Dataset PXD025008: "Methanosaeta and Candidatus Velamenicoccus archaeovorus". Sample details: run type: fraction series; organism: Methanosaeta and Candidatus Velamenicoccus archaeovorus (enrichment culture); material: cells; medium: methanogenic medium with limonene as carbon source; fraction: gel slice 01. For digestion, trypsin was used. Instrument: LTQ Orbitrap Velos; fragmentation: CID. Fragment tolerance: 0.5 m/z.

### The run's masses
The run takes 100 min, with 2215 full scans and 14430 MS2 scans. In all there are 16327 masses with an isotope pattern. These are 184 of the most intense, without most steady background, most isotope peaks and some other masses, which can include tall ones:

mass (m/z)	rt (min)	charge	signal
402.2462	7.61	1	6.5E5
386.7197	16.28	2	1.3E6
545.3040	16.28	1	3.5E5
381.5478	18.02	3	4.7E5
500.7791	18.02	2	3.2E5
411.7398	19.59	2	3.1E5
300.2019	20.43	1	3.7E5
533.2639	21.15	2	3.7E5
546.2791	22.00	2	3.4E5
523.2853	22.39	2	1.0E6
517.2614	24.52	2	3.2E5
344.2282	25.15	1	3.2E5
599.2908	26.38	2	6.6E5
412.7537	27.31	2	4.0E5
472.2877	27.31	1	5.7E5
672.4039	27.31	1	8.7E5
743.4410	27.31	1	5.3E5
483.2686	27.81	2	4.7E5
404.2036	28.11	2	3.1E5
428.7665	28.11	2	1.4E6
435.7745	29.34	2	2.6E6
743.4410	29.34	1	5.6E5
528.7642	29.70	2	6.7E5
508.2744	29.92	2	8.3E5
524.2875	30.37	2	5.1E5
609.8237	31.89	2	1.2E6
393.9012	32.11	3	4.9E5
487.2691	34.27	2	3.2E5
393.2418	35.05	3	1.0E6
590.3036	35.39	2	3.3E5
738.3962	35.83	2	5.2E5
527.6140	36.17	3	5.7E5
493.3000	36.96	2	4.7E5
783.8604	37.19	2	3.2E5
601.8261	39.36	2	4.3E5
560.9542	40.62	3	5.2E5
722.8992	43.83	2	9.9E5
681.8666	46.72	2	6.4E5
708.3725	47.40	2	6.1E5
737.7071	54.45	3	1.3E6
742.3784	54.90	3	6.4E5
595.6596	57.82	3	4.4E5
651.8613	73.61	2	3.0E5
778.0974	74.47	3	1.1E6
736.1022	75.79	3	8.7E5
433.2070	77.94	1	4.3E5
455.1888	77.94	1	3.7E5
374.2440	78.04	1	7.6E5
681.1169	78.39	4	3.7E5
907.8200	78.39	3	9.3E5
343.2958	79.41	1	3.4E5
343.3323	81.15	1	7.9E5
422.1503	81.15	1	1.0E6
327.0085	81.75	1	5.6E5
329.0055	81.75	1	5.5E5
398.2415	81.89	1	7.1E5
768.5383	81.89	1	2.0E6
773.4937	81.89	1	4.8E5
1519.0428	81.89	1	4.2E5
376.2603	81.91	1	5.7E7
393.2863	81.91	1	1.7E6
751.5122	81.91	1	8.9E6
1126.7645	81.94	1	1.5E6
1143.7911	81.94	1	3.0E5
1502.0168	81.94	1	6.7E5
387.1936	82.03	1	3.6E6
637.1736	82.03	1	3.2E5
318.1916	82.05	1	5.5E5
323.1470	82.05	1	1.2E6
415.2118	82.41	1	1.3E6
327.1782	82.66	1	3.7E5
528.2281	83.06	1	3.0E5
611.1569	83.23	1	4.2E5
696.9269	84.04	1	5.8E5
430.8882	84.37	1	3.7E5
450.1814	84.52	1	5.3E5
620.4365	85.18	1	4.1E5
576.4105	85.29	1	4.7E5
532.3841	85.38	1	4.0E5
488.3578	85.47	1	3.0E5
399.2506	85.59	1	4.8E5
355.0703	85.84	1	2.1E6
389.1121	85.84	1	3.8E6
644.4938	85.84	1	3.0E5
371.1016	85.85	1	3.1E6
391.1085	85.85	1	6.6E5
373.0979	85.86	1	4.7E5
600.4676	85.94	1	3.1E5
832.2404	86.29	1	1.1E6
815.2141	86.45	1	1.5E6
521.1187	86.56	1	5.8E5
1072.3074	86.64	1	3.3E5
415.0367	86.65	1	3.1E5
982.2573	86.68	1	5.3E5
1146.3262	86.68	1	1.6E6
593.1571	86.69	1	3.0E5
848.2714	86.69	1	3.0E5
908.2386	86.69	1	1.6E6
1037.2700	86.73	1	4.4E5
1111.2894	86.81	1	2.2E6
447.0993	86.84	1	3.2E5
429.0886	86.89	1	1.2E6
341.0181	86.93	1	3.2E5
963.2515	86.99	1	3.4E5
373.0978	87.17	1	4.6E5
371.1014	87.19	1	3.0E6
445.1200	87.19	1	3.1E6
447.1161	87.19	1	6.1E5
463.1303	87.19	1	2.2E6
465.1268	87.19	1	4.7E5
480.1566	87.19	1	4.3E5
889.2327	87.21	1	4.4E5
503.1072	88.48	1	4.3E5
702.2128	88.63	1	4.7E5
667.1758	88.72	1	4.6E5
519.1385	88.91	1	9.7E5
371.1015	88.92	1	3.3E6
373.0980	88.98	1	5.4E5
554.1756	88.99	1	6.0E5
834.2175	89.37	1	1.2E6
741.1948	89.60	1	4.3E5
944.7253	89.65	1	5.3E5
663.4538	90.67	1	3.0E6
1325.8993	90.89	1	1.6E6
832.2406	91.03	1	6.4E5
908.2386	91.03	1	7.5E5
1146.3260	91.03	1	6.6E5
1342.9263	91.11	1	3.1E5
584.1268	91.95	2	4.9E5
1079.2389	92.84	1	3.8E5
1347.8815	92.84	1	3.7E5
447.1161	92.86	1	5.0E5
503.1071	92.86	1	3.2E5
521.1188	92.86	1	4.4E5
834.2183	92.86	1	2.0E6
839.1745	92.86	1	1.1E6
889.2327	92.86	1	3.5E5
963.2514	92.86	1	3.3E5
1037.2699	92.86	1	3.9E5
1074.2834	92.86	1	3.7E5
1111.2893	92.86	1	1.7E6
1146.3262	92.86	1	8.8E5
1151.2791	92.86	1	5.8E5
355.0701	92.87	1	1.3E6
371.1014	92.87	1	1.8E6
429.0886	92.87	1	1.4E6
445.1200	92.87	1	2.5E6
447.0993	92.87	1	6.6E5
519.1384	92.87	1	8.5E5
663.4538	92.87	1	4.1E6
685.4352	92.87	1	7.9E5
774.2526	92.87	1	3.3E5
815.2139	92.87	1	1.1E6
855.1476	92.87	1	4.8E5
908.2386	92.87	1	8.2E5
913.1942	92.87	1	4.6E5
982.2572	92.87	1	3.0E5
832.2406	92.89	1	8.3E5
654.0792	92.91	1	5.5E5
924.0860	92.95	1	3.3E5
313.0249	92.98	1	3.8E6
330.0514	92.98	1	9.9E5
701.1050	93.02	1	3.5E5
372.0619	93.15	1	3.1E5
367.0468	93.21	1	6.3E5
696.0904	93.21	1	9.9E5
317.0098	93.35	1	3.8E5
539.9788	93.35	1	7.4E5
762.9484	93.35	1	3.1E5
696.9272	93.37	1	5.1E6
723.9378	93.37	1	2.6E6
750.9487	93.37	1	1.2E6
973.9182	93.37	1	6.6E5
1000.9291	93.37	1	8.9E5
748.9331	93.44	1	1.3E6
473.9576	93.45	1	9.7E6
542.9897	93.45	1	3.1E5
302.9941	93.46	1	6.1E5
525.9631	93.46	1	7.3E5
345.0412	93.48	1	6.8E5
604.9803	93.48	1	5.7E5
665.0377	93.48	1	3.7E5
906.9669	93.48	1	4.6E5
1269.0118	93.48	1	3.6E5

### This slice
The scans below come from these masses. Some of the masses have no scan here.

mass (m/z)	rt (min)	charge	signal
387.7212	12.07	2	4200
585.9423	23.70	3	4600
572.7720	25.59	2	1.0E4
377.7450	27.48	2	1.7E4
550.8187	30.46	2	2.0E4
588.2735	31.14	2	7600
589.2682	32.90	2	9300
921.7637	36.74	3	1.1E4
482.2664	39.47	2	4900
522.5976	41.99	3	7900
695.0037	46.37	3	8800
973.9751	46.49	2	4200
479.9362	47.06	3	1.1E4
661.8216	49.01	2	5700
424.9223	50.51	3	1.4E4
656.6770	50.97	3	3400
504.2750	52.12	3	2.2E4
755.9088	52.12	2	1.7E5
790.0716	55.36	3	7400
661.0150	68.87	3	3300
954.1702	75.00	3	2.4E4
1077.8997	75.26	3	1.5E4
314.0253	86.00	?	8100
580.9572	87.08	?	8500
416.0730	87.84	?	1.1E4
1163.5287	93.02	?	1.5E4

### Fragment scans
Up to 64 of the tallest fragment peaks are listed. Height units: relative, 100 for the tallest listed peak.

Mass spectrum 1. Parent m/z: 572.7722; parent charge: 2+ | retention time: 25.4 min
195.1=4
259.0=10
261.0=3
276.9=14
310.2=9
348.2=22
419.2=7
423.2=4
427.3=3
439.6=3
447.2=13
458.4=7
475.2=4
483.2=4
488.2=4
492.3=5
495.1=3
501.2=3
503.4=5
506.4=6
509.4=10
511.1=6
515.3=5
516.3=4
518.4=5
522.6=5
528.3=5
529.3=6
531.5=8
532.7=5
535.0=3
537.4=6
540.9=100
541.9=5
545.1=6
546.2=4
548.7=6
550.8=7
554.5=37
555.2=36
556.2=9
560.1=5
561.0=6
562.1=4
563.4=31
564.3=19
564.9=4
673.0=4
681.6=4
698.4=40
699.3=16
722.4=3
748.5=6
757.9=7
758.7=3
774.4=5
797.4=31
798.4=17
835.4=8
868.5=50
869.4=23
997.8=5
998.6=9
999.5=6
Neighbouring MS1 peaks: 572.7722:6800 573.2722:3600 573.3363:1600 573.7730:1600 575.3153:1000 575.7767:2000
Explained peaks: y2 (310.2); y3 (423.2); y5 (698.4); y6 (797.4); y7 (868.5); b3 (348.2); b4 (447.2); b6 (722.4); b7 (835.4); b8 (998.6); b2-H2O (259.0); a4 (419.2); precursor-H2O²⁺ (563.4); y5 13C (699.3); y6 13C (798.4); y7 13C (869.4); b8 13C (999.5)
Match: M(ox)EAVQM(ox)LYK
Certainty: secure

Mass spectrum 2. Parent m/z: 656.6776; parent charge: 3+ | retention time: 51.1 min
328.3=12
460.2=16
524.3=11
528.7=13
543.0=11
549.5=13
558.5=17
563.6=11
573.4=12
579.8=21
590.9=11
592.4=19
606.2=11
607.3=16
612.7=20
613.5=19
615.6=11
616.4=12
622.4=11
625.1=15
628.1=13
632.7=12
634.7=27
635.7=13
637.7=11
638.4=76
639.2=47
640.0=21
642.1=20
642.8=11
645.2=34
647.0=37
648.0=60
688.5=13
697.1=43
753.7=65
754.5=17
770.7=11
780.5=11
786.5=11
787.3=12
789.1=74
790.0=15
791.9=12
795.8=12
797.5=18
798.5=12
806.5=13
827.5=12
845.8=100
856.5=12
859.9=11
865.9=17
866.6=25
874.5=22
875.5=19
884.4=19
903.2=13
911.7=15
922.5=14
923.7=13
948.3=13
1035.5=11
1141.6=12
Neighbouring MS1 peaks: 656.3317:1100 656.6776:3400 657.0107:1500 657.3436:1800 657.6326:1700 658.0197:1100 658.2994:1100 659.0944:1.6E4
Explained peaks: y5 (558.5); y8 (827.5); y9 (884.4); y13²⁺ (625.1); y15²⁺ (697.1); y16²⁺ (753.7); y17²⁺ (789.1); y18²⁺ (845.8); y19²⁺ (903.2); b11²⁺ (543.0); b12 (1141.6); b19²⁺ (911.7); y6-NH3 (638.4)
Match: YDLALSGHGGLGGDPAILNK
Certainty: secure

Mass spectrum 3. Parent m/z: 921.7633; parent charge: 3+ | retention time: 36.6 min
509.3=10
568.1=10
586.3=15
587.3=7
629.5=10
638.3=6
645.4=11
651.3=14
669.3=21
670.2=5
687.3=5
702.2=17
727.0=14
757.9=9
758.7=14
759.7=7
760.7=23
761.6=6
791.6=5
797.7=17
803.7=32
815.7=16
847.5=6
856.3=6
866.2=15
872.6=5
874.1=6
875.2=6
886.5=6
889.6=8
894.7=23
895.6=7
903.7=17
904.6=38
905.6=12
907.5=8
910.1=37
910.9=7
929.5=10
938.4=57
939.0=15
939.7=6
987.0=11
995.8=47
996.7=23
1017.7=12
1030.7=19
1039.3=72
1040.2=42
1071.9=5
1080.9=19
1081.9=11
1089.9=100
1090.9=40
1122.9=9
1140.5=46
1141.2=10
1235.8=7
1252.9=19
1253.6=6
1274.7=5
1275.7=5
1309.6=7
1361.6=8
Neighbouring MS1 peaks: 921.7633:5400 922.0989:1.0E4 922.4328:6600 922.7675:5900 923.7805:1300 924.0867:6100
Explained peaks: no ion series assigned
Match: unknown

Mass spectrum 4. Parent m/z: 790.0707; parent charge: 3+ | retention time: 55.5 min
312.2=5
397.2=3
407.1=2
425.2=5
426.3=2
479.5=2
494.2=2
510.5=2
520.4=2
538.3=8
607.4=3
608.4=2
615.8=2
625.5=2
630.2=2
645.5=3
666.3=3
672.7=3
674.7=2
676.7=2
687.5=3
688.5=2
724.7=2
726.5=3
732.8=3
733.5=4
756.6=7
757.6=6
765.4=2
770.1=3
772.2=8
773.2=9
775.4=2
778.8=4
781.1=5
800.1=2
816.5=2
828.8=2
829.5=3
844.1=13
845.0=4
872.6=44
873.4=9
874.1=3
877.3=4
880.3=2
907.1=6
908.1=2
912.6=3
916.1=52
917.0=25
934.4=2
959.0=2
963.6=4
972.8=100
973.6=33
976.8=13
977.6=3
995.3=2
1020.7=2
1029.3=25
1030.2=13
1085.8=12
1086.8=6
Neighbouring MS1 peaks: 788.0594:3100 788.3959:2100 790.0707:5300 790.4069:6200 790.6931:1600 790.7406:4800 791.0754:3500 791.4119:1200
Explained peaks: y5 (666.3); y6 (829.5); y11²⁺ (687.5); y14²⁺ (844.1); y15²⁺ (872.6); y16²⁺ (916.1); y17²⁺ (972.8); y18²⁺ (1029.3); y19²⁺ (1085.8); b3 (312.2); b4 (425.2); b5 (538.3); b6 (625.5); b6-H2O (607.4); b4 13C (426.3)
Match: TPLIISGPTDDSVDKYYTINR
Certainty: secure

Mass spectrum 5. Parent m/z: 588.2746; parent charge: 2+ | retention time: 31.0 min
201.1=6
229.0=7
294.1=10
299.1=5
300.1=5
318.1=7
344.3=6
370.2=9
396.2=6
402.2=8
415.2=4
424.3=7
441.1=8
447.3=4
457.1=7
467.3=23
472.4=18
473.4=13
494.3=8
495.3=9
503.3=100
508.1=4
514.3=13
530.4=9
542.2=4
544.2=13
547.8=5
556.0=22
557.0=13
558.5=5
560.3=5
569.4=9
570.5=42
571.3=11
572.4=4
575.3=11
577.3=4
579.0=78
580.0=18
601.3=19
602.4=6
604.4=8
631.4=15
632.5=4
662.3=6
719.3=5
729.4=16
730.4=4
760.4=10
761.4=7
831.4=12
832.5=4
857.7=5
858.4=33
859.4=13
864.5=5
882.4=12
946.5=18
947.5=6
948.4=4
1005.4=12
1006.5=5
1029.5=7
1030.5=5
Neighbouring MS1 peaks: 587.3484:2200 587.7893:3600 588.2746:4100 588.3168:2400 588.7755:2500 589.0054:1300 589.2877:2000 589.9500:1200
Explained peaks: y2 (294.1); y4 (514.3); y5 (601.3); y6 (729.4); y7 (858.4); y8 (1005.4); y8²⁺ (503.3); b3 (318.1); b4 (447.3); b5 (575.3); b6 (662.3); b7 (719.3); b8 (882.4); b9 (1029.5); y8-H2O²⁺ (494.3); b3-H2O (300.1); b8-H2O (864.5); precursor-H2O²⁺ (579.0); y5 13C (602.4); y6 13C (730.4); y7 13C (859.4); y8 13C (1006.5); b9 13C (1030.5)
Match: GLM(ox)EQSGYFK
Certainty: secure

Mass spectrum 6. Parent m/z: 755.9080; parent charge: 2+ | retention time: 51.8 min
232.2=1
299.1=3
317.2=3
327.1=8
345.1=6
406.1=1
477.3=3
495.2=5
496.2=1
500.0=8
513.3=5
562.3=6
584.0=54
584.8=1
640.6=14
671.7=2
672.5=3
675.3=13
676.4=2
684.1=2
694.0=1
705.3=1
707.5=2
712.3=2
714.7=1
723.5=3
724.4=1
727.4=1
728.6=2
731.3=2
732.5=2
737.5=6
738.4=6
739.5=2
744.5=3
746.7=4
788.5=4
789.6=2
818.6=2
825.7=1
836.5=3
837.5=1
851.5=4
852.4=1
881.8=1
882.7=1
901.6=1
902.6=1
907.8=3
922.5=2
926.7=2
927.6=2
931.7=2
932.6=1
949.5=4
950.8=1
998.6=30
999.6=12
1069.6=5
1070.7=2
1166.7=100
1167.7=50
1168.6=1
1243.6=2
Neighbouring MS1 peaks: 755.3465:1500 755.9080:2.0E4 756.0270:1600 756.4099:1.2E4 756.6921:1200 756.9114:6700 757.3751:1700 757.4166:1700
Explained peaks: y4 (562.3); y5 (675.3); y6 (788.5); y8 (998.6); y8²⁺ (500.0); y9 (1069.6); y10 (1166.7); y10²⁺ (584.0); y11²⁺ (640.6); b4 (345.1); b6 (513.3); b8 (723.5); b9 (836.5); b10 (949.5); b4-H2O (327.1); b6-H2O (495.2); b9-H2O (818.6); b10-H2O (931.7); a4 (317.2); b6-H2O 13C (496.2); y5 13C (676.4); b8 13C (724.4); y6 13C (789.6); b9 13C (837.5); b10-H2O 13C (932.6); y8 13C (999.6); y9 13C (1070.7); y10 13C (1167.7)
Match: SGSLPAPLIIEEER
Certainty: secure

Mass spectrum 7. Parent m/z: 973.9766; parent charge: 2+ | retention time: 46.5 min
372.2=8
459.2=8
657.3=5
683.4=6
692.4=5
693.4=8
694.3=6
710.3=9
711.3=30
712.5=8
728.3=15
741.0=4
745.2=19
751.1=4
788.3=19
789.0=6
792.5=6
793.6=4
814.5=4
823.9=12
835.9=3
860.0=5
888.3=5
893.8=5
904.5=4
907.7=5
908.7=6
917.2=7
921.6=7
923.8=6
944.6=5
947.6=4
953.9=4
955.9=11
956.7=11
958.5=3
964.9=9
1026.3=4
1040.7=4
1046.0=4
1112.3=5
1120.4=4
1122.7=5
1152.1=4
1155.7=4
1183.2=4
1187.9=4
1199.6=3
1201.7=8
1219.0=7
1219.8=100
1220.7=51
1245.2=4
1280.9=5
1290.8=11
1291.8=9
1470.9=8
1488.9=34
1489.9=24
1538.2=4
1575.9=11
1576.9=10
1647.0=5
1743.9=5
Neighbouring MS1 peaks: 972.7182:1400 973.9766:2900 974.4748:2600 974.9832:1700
Explained peaks: y8 (792.5); y9 (907.7); y12 (1122.7); y13 (1219.8); y14 (1290.8); y16 (1488.9); y16²⁺ (745.2); y17 (1575.9); y17²⁺ (788.3); y18 (1647.0); y18²⁺ (823.9); y19²⁺ (917.2); b3 (372.2); b4 (459.2); b6 (657.3); b7 (728.3); b11 (1040.7); b12 (1155.7); b18 (1743.9); y10-NH3 (947.6); y13-H2O (1201.7); y16-H2O (1470.9); b7-H2O (710.3); b7-NH3 (711.3); b7-NH3 13C (712.5); y8 13C (793.6); y13 13C (1220.7); y14 13C (1291.8); y16 13C (1489.9); y17 13C (1576.9)
Match: NWASPTAPGTGN(deam)SITSVTGK
Certainty: probable

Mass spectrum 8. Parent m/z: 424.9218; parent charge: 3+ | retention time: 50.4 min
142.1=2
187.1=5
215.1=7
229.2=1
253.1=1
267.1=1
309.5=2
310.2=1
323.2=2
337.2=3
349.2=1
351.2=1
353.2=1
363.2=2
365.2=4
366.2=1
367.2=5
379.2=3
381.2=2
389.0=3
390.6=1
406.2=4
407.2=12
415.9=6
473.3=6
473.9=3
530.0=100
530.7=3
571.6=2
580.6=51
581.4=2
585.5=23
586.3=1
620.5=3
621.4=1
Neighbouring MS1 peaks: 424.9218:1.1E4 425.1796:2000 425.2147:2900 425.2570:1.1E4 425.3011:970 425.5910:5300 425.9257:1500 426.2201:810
Explained peaks: y7²⁺ (415.9); y8²⁺ (473.3); y9²⁺ (530.0); y10²⁺ (580.6); b2 (215.1); a2 (187.1); y7-H2O²⁺ or y7-NH3²⁺ (407.2)
Match: ITLDLVSLKDR
Certainty: probable

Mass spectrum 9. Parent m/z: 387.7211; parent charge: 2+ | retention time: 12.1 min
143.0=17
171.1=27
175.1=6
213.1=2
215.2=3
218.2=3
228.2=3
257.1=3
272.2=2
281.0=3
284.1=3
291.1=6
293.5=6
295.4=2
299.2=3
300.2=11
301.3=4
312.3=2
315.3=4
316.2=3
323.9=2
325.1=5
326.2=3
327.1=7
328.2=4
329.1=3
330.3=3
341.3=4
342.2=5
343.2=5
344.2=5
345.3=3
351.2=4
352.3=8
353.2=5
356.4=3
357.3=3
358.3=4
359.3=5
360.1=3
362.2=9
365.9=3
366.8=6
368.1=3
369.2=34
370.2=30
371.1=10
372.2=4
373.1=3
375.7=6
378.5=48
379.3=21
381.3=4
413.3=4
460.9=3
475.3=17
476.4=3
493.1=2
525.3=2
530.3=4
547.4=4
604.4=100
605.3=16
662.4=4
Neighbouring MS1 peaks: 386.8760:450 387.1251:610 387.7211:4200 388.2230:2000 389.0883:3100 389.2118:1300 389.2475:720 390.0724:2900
Explained peaks: y3 (291.1); y4 (362.2); y5 (475.3); y6 (604.4); b2 (171.1); b3 (300.2); b4 (413.3); a2 (143.0); a3 (272.2); precursor-H2O²⁺ (378.5); y5 13C (476.4); y6 13C (605.3)
Match: AVEIASGK
Certainty: secure

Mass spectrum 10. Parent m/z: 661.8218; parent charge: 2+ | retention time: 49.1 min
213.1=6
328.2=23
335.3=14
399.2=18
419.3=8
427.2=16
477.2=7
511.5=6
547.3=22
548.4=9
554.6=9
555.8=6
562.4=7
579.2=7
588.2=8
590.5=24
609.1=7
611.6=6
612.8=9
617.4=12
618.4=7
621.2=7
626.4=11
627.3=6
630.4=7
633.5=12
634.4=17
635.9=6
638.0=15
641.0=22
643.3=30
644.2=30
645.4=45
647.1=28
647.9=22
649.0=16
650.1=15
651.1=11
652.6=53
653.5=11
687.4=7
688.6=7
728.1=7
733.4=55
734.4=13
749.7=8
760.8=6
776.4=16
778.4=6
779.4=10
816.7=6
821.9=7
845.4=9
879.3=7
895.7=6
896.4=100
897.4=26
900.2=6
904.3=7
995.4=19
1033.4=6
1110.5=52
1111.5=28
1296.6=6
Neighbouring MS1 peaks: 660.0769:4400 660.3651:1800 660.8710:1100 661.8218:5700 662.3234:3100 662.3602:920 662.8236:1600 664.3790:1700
Explained peaks: y3 (419.3); y4 (547.3); y5 (733.4); y6 (896.4); y7 (995.4); y8 (1110.5); b2 (213.1); b3 (328.2); b4 (427.2); b5 (590.5); b6 (776.4); b8 (1033.4); y6-NH3 (879.3); a5 (562.4); precursor-H2O²⁺ (652.6); y4 13C (548.4); y5 13C (734.4); y6 13C (897.4); y8 13C (1111.5)
Match: VLDVYWQEDR
Certainty: secure

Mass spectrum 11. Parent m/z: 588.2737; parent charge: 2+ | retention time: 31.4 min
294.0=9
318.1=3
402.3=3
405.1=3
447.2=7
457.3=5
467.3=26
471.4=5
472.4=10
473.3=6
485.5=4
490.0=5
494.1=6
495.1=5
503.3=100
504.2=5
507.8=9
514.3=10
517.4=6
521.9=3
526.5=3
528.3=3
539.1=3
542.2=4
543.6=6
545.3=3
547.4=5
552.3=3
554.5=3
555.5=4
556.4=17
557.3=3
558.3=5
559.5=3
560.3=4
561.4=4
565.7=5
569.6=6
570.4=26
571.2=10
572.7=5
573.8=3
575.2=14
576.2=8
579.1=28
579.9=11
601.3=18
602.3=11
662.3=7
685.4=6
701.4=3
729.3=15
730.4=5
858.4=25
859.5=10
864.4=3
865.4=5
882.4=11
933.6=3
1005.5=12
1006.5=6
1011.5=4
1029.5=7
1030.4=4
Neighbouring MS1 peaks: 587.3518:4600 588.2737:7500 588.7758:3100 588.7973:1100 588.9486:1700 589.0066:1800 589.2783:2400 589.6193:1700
The same precursor as scan 5 and at about the same time. Shared peaks include that scan's b9, y2, y4, y5, y6, y7, y8 and y8²⁺.
Explained peaks: y2 (294.0); y3 (457.3); y4 (514.3); y5 (601.3); y6 (729.3); y7 (858.4); y8 (1005.5); y8²⁺ (503.3); b3 (318.1); b4 (447.2); b5 (575.2); b6 (662.3); b8 (882.4); b9 (1029.5); b5-NH3 (558.3); b7-H2O (701.4); b8-H2O (864.4); b8-NH3 (865.4); y6 13C (730.4); y7 13C (859.5); y8 13C (1006.5); b9 13C (1030.4)
Match: GLM(ox)EQSGYFK
Certainty: secure

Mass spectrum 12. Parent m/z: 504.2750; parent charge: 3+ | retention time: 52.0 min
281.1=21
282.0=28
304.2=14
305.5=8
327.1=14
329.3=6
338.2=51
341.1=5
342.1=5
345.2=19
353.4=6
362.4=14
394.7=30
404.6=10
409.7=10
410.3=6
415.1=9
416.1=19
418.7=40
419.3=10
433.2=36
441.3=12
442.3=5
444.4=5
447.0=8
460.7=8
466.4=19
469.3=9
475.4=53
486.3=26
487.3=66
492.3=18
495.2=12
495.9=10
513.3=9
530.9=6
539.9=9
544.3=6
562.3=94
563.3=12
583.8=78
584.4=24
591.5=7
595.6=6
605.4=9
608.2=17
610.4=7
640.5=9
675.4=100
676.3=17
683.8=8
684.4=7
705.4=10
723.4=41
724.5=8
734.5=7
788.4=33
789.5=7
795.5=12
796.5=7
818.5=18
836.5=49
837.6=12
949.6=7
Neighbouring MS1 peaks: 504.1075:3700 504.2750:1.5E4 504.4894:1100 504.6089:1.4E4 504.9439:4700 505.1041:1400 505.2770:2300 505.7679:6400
The same neutral mass as scan 6, in a different charge state and at about the same time. Recurring here: that scan's b8, b9, b10, y4, y5, y6, y10²⁺ and y11²⁺.
Explained peaks: y2 (304.2); y3 (433.2); y4 (562.3); y5 (675.4); y5²⁺ (338.2); y6 (788.4); y6²⁺ (394.7); y10²⁺ (583.8); y11²⁺ (640.5); y12²⁺ (683.8); b4 (345.2); b6 (513.3); b7 (610.4); b8 (723.4); b8²⁺ (362.4); b9 (836.5); b9²⁺ (418.7); b10 (949.6); b10²⁺ (475.4); b11²⁺ (539.9); y4-H2O (544.3); b8-H2O (705.4); b8-H2O²⁺ (353.4); b9-H2O (818.5); b10-H2O²⁺ (466.4); b11-H2O²⁺ (530.9); y4 13C (563.3); y5 13C (676.3); b8 13C (724.5); y6 13C (789.5); b9 13C (837.6)
Match: SGSLPAPLIIEEER
Certainty: secure

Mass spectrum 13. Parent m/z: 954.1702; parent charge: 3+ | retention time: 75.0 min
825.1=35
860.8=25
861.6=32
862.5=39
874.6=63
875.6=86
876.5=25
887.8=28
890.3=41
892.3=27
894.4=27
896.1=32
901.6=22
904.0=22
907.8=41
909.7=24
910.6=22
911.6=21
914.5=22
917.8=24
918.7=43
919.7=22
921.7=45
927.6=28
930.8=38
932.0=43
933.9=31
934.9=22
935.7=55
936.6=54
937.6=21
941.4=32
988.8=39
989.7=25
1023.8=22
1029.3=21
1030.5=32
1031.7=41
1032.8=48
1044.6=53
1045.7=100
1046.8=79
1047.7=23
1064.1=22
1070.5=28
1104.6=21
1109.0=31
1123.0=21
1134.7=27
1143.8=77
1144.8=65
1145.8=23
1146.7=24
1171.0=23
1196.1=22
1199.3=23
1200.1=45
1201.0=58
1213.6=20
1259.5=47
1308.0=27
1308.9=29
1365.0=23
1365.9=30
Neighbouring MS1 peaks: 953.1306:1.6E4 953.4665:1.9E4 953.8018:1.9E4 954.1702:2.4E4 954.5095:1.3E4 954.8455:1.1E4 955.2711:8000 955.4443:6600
Explained peaks: no ion series assigned
Match: no confident match

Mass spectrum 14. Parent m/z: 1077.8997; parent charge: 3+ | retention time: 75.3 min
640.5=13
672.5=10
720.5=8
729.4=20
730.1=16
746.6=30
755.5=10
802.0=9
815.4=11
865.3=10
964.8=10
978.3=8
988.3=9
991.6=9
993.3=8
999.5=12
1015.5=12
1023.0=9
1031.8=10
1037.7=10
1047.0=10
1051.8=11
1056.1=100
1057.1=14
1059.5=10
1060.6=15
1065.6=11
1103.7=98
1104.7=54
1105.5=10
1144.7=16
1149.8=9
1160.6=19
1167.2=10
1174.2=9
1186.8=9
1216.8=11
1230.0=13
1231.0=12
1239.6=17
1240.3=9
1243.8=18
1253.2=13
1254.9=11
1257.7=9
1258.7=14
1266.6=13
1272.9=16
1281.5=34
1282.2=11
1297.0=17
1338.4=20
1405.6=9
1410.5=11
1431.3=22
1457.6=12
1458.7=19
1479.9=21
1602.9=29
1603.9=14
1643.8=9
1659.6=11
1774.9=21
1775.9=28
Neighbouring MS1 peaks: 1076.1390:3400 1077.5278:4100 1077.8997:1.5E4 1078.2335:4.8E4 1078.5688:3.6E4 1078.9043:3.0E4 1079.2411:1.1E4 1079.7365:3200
Explained peaks: y7 (746.6); y10 (1103.7); y11 (1216.8); y16²⁺ (815.4); y17²⁺ (865.3); y19²⁺ (988.3); y24²⁺ (1297.0); y26²⁺ (1410.5); b6 (640.5); b7 (755.5); b10 (1144.7); b11 (1257.7); b14 (1602.9); b16 (1774.9); b23²⁺ (1243.8); b20-H2O²⁺ (1056.1); y10 13C (1104.7); b14 13C (1603.9); b16 13C (1775.9)
Match: VAELNLDPEYLM(ox)VVGDPGSIPFISTGLIQK
Certainty: probable

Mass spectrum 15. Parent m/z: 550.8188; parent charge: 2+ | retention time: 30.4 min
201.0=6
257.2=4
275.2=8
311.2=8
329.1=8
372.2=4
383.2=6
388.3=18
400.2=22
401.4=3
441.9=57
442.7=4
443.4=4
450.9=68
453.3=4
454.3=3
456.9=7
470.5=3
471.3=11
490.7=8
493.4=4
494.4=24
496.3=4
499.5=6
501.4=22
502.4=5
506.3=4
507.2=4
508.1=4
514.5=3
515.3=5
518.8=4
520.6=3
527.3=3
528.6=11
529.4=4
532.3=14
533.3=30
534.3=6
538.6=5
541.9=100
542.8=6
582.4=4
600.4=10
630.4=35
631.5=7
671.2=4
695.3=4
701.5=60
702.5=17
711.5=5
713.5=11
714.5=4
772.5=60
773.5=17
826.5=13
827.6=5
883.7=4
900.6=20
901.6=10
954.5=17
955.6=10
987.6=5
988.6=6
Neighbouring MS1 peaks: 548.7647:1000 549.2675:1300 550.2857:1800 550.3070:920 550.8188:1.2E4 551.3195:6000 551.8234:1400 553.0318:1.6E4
Explained peaks: y2 (275.2); y3 (388.3); y4 (501.4); y5 (630.4); y6 (701.5); y7 (772.5); y8 (900.6); y8²⁺ (450.9); y9 (987.6); y9²⁺ (494.4); b3 (329.1); b4 (400.2); b5 (471.3); b6 (600.4); b7 (713.5); b8 (826.5); b9 (954.5); y2-H2O (257.2); y8-H2O²⁺ (441.9); b3-H2O (311.2); b4-NH3 (383.2); b5-H2O (453.3); b6-H2O (582.4); a4 (372.2); precursor-H2O²⁺ (541.9); b4 13C (401.4); y4 13C (502.4); y5 13C (631.5); y6 13C (702.5); b7 13C (714.5); y7 13C (773.5); b8 13C (827.6); y8 13C (901.6); b9 13C (955.6)
Match: LSQAAEILQK
Certainty: secure

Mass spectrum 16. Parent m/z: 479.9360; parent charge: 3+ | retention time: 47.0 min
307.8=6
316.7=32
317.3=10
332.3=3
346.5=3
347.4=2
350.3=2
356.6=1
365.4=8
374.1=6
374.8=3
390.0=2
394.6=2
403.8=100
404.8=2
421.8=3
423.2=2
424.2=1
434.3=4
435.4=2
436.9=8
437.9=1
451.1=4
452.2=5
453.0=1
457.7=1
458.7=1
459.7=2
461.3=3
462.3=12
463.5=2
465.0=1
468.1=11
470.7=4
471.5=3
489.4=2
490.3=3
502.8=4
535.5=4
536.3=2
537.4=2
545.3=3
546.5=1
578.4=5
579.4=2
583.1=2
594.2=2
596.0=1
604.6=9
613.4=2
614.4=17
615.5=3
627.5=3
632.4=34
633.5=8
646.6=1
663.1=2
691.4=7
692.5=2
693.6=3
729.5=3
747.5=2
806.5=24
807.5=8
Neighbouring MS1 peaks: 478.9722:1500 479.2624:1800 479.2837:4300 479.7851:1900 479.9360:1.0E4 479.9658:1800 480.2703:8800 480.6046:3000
Explained peaks: y4 (434.3); y6 (632.4); y6²⁺ (316.7); b5 (578.4); b6 (691.4); b7 (806.5); b7²⁺ (403.8); y6-H2O (614.4); y11-H2O²⁺ (604.6); b5 13C (579.4); y6-H2O 13C (615.5); y6 13C (633.5); b6 13C (692.5); b7 13C (807.5)
Match: IVHIDIDPTSISK
Certainty: secure

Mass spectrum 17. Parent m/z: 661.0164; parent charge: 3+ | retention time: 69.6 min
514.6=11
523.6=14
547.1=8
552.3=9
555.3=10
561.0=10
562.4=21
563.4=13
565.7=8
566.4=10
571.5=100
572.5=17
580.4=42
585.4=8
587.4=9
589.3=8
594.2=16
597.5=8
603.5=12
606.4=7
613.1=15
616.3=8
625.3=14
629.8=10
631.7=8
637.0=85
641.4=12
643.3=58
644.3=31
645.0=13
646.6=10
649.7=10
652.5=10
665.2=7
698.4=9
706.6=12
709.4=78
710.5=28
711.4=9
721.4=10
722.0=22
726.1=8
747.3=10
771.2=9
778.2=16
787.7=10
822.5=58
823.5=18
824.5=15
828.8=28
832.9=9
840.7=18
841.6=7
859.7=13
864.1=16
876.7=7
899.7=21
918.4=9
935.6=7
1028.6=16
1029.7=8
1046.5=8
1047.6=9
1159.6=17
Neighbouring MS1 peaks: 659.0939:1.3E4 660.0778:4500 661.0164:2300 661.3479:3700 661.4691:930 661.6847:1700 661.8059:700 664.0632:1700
Explained peaks: y5 (562.4); y6 (709.4); y7 (822.5); y8 (935.6); y13²⁺ (747.3); b6 (587.4); b10 (1046.5); b11 (1159.6); b11²⁺ (580.4); b12²⁺ (637.0); b11-H2O²⁺ (571.5); y7 13C (823.5)
Match: GLIGM(ox)VTQETILFNDSVK
Certainty: probable

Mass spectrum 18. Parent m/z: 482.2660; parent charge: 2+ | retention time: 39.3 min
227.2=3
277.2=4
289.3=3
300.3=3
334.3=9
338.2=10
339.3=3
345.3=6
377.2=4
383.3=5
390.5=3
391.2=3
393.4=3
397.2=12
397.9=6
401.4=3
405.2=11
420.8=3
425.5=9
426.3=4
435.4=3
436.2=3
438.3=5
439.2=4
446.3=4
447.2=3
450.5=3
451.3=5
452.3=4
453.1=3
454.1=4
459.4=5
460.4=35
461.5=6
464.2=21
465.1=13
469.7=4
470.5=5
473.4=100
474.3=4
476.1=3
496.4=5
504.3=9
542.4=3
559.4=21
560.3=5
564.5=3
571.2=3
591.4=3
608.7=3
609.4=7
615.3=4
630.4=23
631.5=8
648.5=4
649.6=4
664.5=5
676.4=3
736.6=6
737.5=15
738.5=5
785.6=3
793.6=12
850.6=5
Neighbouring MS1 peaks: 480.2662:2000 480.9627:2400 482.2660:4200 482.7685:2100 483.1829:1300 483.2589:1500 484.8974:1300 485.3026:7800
Explained peaks: y3 (345.3); y4 (460.4); y5 (559.4); y6 (630.4); y7 (793.6); y7²⁺ (397.2); y8 (850.6); b3 (334.3); b4 (405.2); b5 (504.3); a6 (591.4); precursor-H2O²⁺ (473.4); y4 13C (461.5); y5 13C (560.3); y6 13C (631.5)
Match: LGYAVDLGR
Certainty: secure

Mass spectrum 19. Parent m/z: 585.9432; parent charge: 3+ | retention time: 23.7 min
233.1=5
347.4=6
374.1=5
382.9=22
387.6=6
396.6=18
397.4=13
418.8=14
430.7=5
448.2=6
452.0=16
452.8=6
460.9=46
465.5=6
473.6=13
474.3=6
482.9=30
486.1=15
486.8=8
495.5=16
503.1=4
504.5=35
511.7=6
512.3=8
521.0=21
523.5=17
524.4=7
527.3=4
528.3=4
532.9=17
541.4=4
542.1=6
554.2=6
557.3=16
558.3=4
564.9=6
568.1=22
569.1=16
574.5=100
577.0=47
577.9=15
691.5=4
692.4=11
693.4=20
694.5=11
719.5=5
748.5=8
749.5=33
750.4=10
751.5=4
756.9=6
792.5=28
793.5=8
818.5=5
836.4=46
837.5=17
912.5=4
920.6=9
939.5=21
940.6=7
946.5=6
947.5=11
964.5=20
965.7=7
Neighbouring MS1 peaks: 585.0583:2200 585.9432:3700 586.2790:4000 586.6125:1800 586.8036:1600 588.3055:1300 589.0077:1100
Explained peaks: y6 (692.4); y7 (749.5); y8 (836.4); y8²⁺ (418.8); y9 (964.5); y9²⁺ (482.9); y11²⁺ (568.1); y14²⁺ (756.9); b6 (693.4); b7 (792.5); b8 (920.6); b8²⁺ (460.9); b9²⁺ (504.5); b13²⁺ (719.5); b8-H2O²⁺ (452.0); b9-H2O²⁺ (495.5); b6 13C (694.5); y7 13C (750.4); b7 13C (793.5); y8 13C (837.5); y9 13C (965.7)
Match: DQIHQAVQSGDEETAK
Certainty: secure

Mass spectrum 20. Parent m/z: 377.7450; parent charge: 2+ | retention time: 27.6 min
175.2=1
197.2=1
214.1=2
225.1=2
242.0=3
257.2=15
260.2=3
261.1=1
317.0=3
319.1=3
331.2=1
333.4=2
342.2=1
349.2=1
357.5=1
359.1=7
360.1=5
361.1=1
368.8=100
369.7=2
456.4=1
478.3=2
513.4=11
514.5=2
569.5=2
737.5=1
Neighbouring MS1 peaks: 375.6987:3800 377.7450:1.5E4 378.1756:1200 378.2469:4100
Explained peaks: y2 (260.2); y3 (359.1); y5 (513.4); y5²⁺ (257.2); b2 (242.0); b5-NH3 (478.3); precursor-H2O²⁺ (368.8); y5 13C (514.5)
Match: QIPGVLK
Certainty: uncertain

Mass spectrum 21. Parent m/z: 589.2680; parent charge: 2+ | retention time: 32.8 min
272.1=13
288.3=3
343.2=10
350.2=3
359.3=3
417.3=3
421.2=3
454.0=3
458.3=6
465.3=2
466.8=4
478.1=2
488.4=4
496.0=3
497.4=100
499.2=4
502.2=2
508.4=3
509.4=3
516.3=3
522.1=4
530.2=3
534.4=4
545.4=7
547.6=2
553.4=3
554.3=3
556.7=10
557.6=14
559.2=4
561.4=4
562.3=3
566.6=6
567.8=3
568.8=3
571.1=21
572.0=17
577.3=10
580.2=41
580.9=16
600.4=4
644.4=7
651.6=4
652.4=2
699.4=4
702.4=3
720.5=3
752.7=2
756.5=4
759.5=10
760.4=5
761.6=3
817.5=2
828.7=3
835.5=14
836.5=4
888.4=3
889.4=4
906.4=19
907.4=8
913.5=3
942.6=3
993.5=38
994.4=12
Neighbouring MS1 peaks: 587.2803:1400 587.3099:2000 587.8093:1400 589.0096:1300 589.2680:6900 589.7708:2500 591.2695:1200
Explained peaks: y3 (343.2); y4 (458.3); y5 (644.4); y6 (759.5); y8 (993.5); y8²⁺ (497.4); b5 (534.4); b6 (720.5); b7 (835.5); b5-H2O (516.3); b6-H2O (702.4); b3 or y2 (272.1); y7 or b8 (906.4); precursor-H2O²⁺ (580.2); y6 13C (760.4); b7 13C (836.5); y8 13C (994.4)
Match: AISM(ox)DWDAPR
Certainty: secure

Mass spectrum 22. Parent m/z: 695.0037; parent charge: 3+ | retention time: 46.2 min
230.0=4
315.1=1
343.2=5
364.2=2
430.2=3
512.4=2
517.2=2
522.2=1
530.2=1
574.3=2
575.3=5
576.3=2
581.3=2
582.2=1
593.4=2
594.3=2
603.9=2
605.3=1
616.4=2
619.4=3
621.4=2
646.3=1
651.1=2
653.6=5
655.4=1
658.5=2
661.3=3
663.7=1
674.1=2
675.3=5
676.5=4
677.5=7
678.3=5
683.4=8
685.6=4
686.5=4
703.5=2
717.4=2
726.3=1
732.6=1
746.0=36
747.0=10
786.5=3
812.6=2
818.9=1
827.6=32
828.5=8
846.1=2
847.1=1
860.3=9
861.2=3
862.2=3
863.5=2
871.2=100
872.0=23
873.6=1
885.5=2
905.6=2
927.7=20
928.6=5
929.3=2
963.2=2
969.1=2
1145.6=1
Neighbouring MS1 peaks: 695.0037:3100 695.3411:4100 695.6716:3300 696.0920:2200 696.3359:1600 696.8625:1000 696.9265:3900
Explained peaks: y6 (616.4); y8 (860.3); y13²⁺ (653.6); y14²⁺ (717.4); y15²⁺ (746.0); y16²⁺ (827.6); y17²⁺ (871.2); y18²⁺ (927.7); b2 (230.0); b3 (343.2); b4 (430.2); b5 (593.4); b19²⁺ (969.1); y8 13C (861.2)
Match: DNISYGKPGAGYDEIVDAAK
Certainty: secure

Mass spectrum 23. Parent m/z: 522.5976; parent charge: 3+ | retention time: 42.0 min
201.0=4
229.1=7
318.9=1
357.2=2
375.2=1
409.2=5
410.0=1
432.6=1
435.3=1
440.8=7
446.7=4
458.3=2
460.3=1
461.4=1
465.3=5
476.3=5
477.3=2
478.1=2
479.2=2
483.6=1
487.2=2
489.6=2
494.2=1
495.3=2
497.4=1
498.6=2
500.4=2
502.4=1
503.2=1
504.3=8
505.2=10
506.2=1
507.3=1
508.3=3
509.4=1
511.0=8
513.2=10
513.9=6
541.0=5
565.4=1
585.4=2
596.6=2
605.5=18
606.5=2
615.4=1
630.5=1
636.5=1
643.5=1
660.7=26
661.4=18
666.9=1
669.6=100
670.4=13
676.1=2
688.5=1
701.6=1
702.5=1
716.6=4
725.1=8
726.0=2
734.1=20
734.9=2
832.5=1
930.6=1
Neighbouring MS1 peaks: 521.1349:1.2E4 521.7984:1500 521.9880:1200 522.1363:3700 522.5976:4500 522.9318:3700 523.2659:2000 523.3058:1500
Explained peaks: y3 (409.2); y4 (508.3); y8²⁺ (476.3); y9²⁺ (541.0); y10²⁺ (605.5); y11²⁺ (669.6); y11³⁺ (446.7); y12²⁺ (734.1); b2 (229.1); b3 (357.2); y12-H2O²⁺ (725.1); a2 (201.0); y11-H2O²⁺ or y11-NH3²⁺ (660.7); y3 13C (410.0); y4 13C (509.4)
Match: VEQEESLDKVFSR
Certainty: secure

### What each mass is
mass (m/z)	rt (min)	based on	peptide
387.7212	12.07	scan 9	AVEIASGK
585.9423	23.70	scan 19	DQIHQAVQSGDEETAK
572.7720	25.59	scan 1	M(ox)EAVQM(ox)LYK
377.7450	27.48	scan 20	QIPGVLK (only a guess)
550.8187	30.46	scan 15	LSQAAEILQK
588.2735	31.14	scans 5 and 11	GLM(ox)EQSGYFK
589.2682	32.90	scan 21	AISM(ox)DWDAPR
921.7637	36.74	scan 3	unknown
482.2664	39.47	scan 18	LGYAVDLGR
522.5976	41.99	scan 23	VEQEESLDKVFSR
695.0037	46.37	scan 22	DNISYGKPGAGYDEIVDAAK
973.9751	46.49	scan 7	NWASPTAPGTGN(deam)SITSVTGK
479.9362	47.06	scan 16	IVHIDIDPTSISK
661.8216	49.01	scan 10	VLDVYWQEDR
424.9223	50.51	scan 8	ITLDLVSLKDR
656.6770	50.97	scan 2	YDLALSGHGGLGGDPAILNK
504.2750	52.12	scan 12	SGSLPAPLIIEEER
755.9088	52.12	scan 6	SGSLPAPLIIEEER
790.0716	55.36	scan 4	TPLIISGPTDDSVDKYYTINR
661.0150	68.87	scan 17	GLIGM(ox)VTQETILFNDSVK
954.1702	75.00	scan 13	unknown
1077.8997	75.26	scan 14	VAELNLDPEYLM(ox)VVGDPGSIPFISTGLIQK
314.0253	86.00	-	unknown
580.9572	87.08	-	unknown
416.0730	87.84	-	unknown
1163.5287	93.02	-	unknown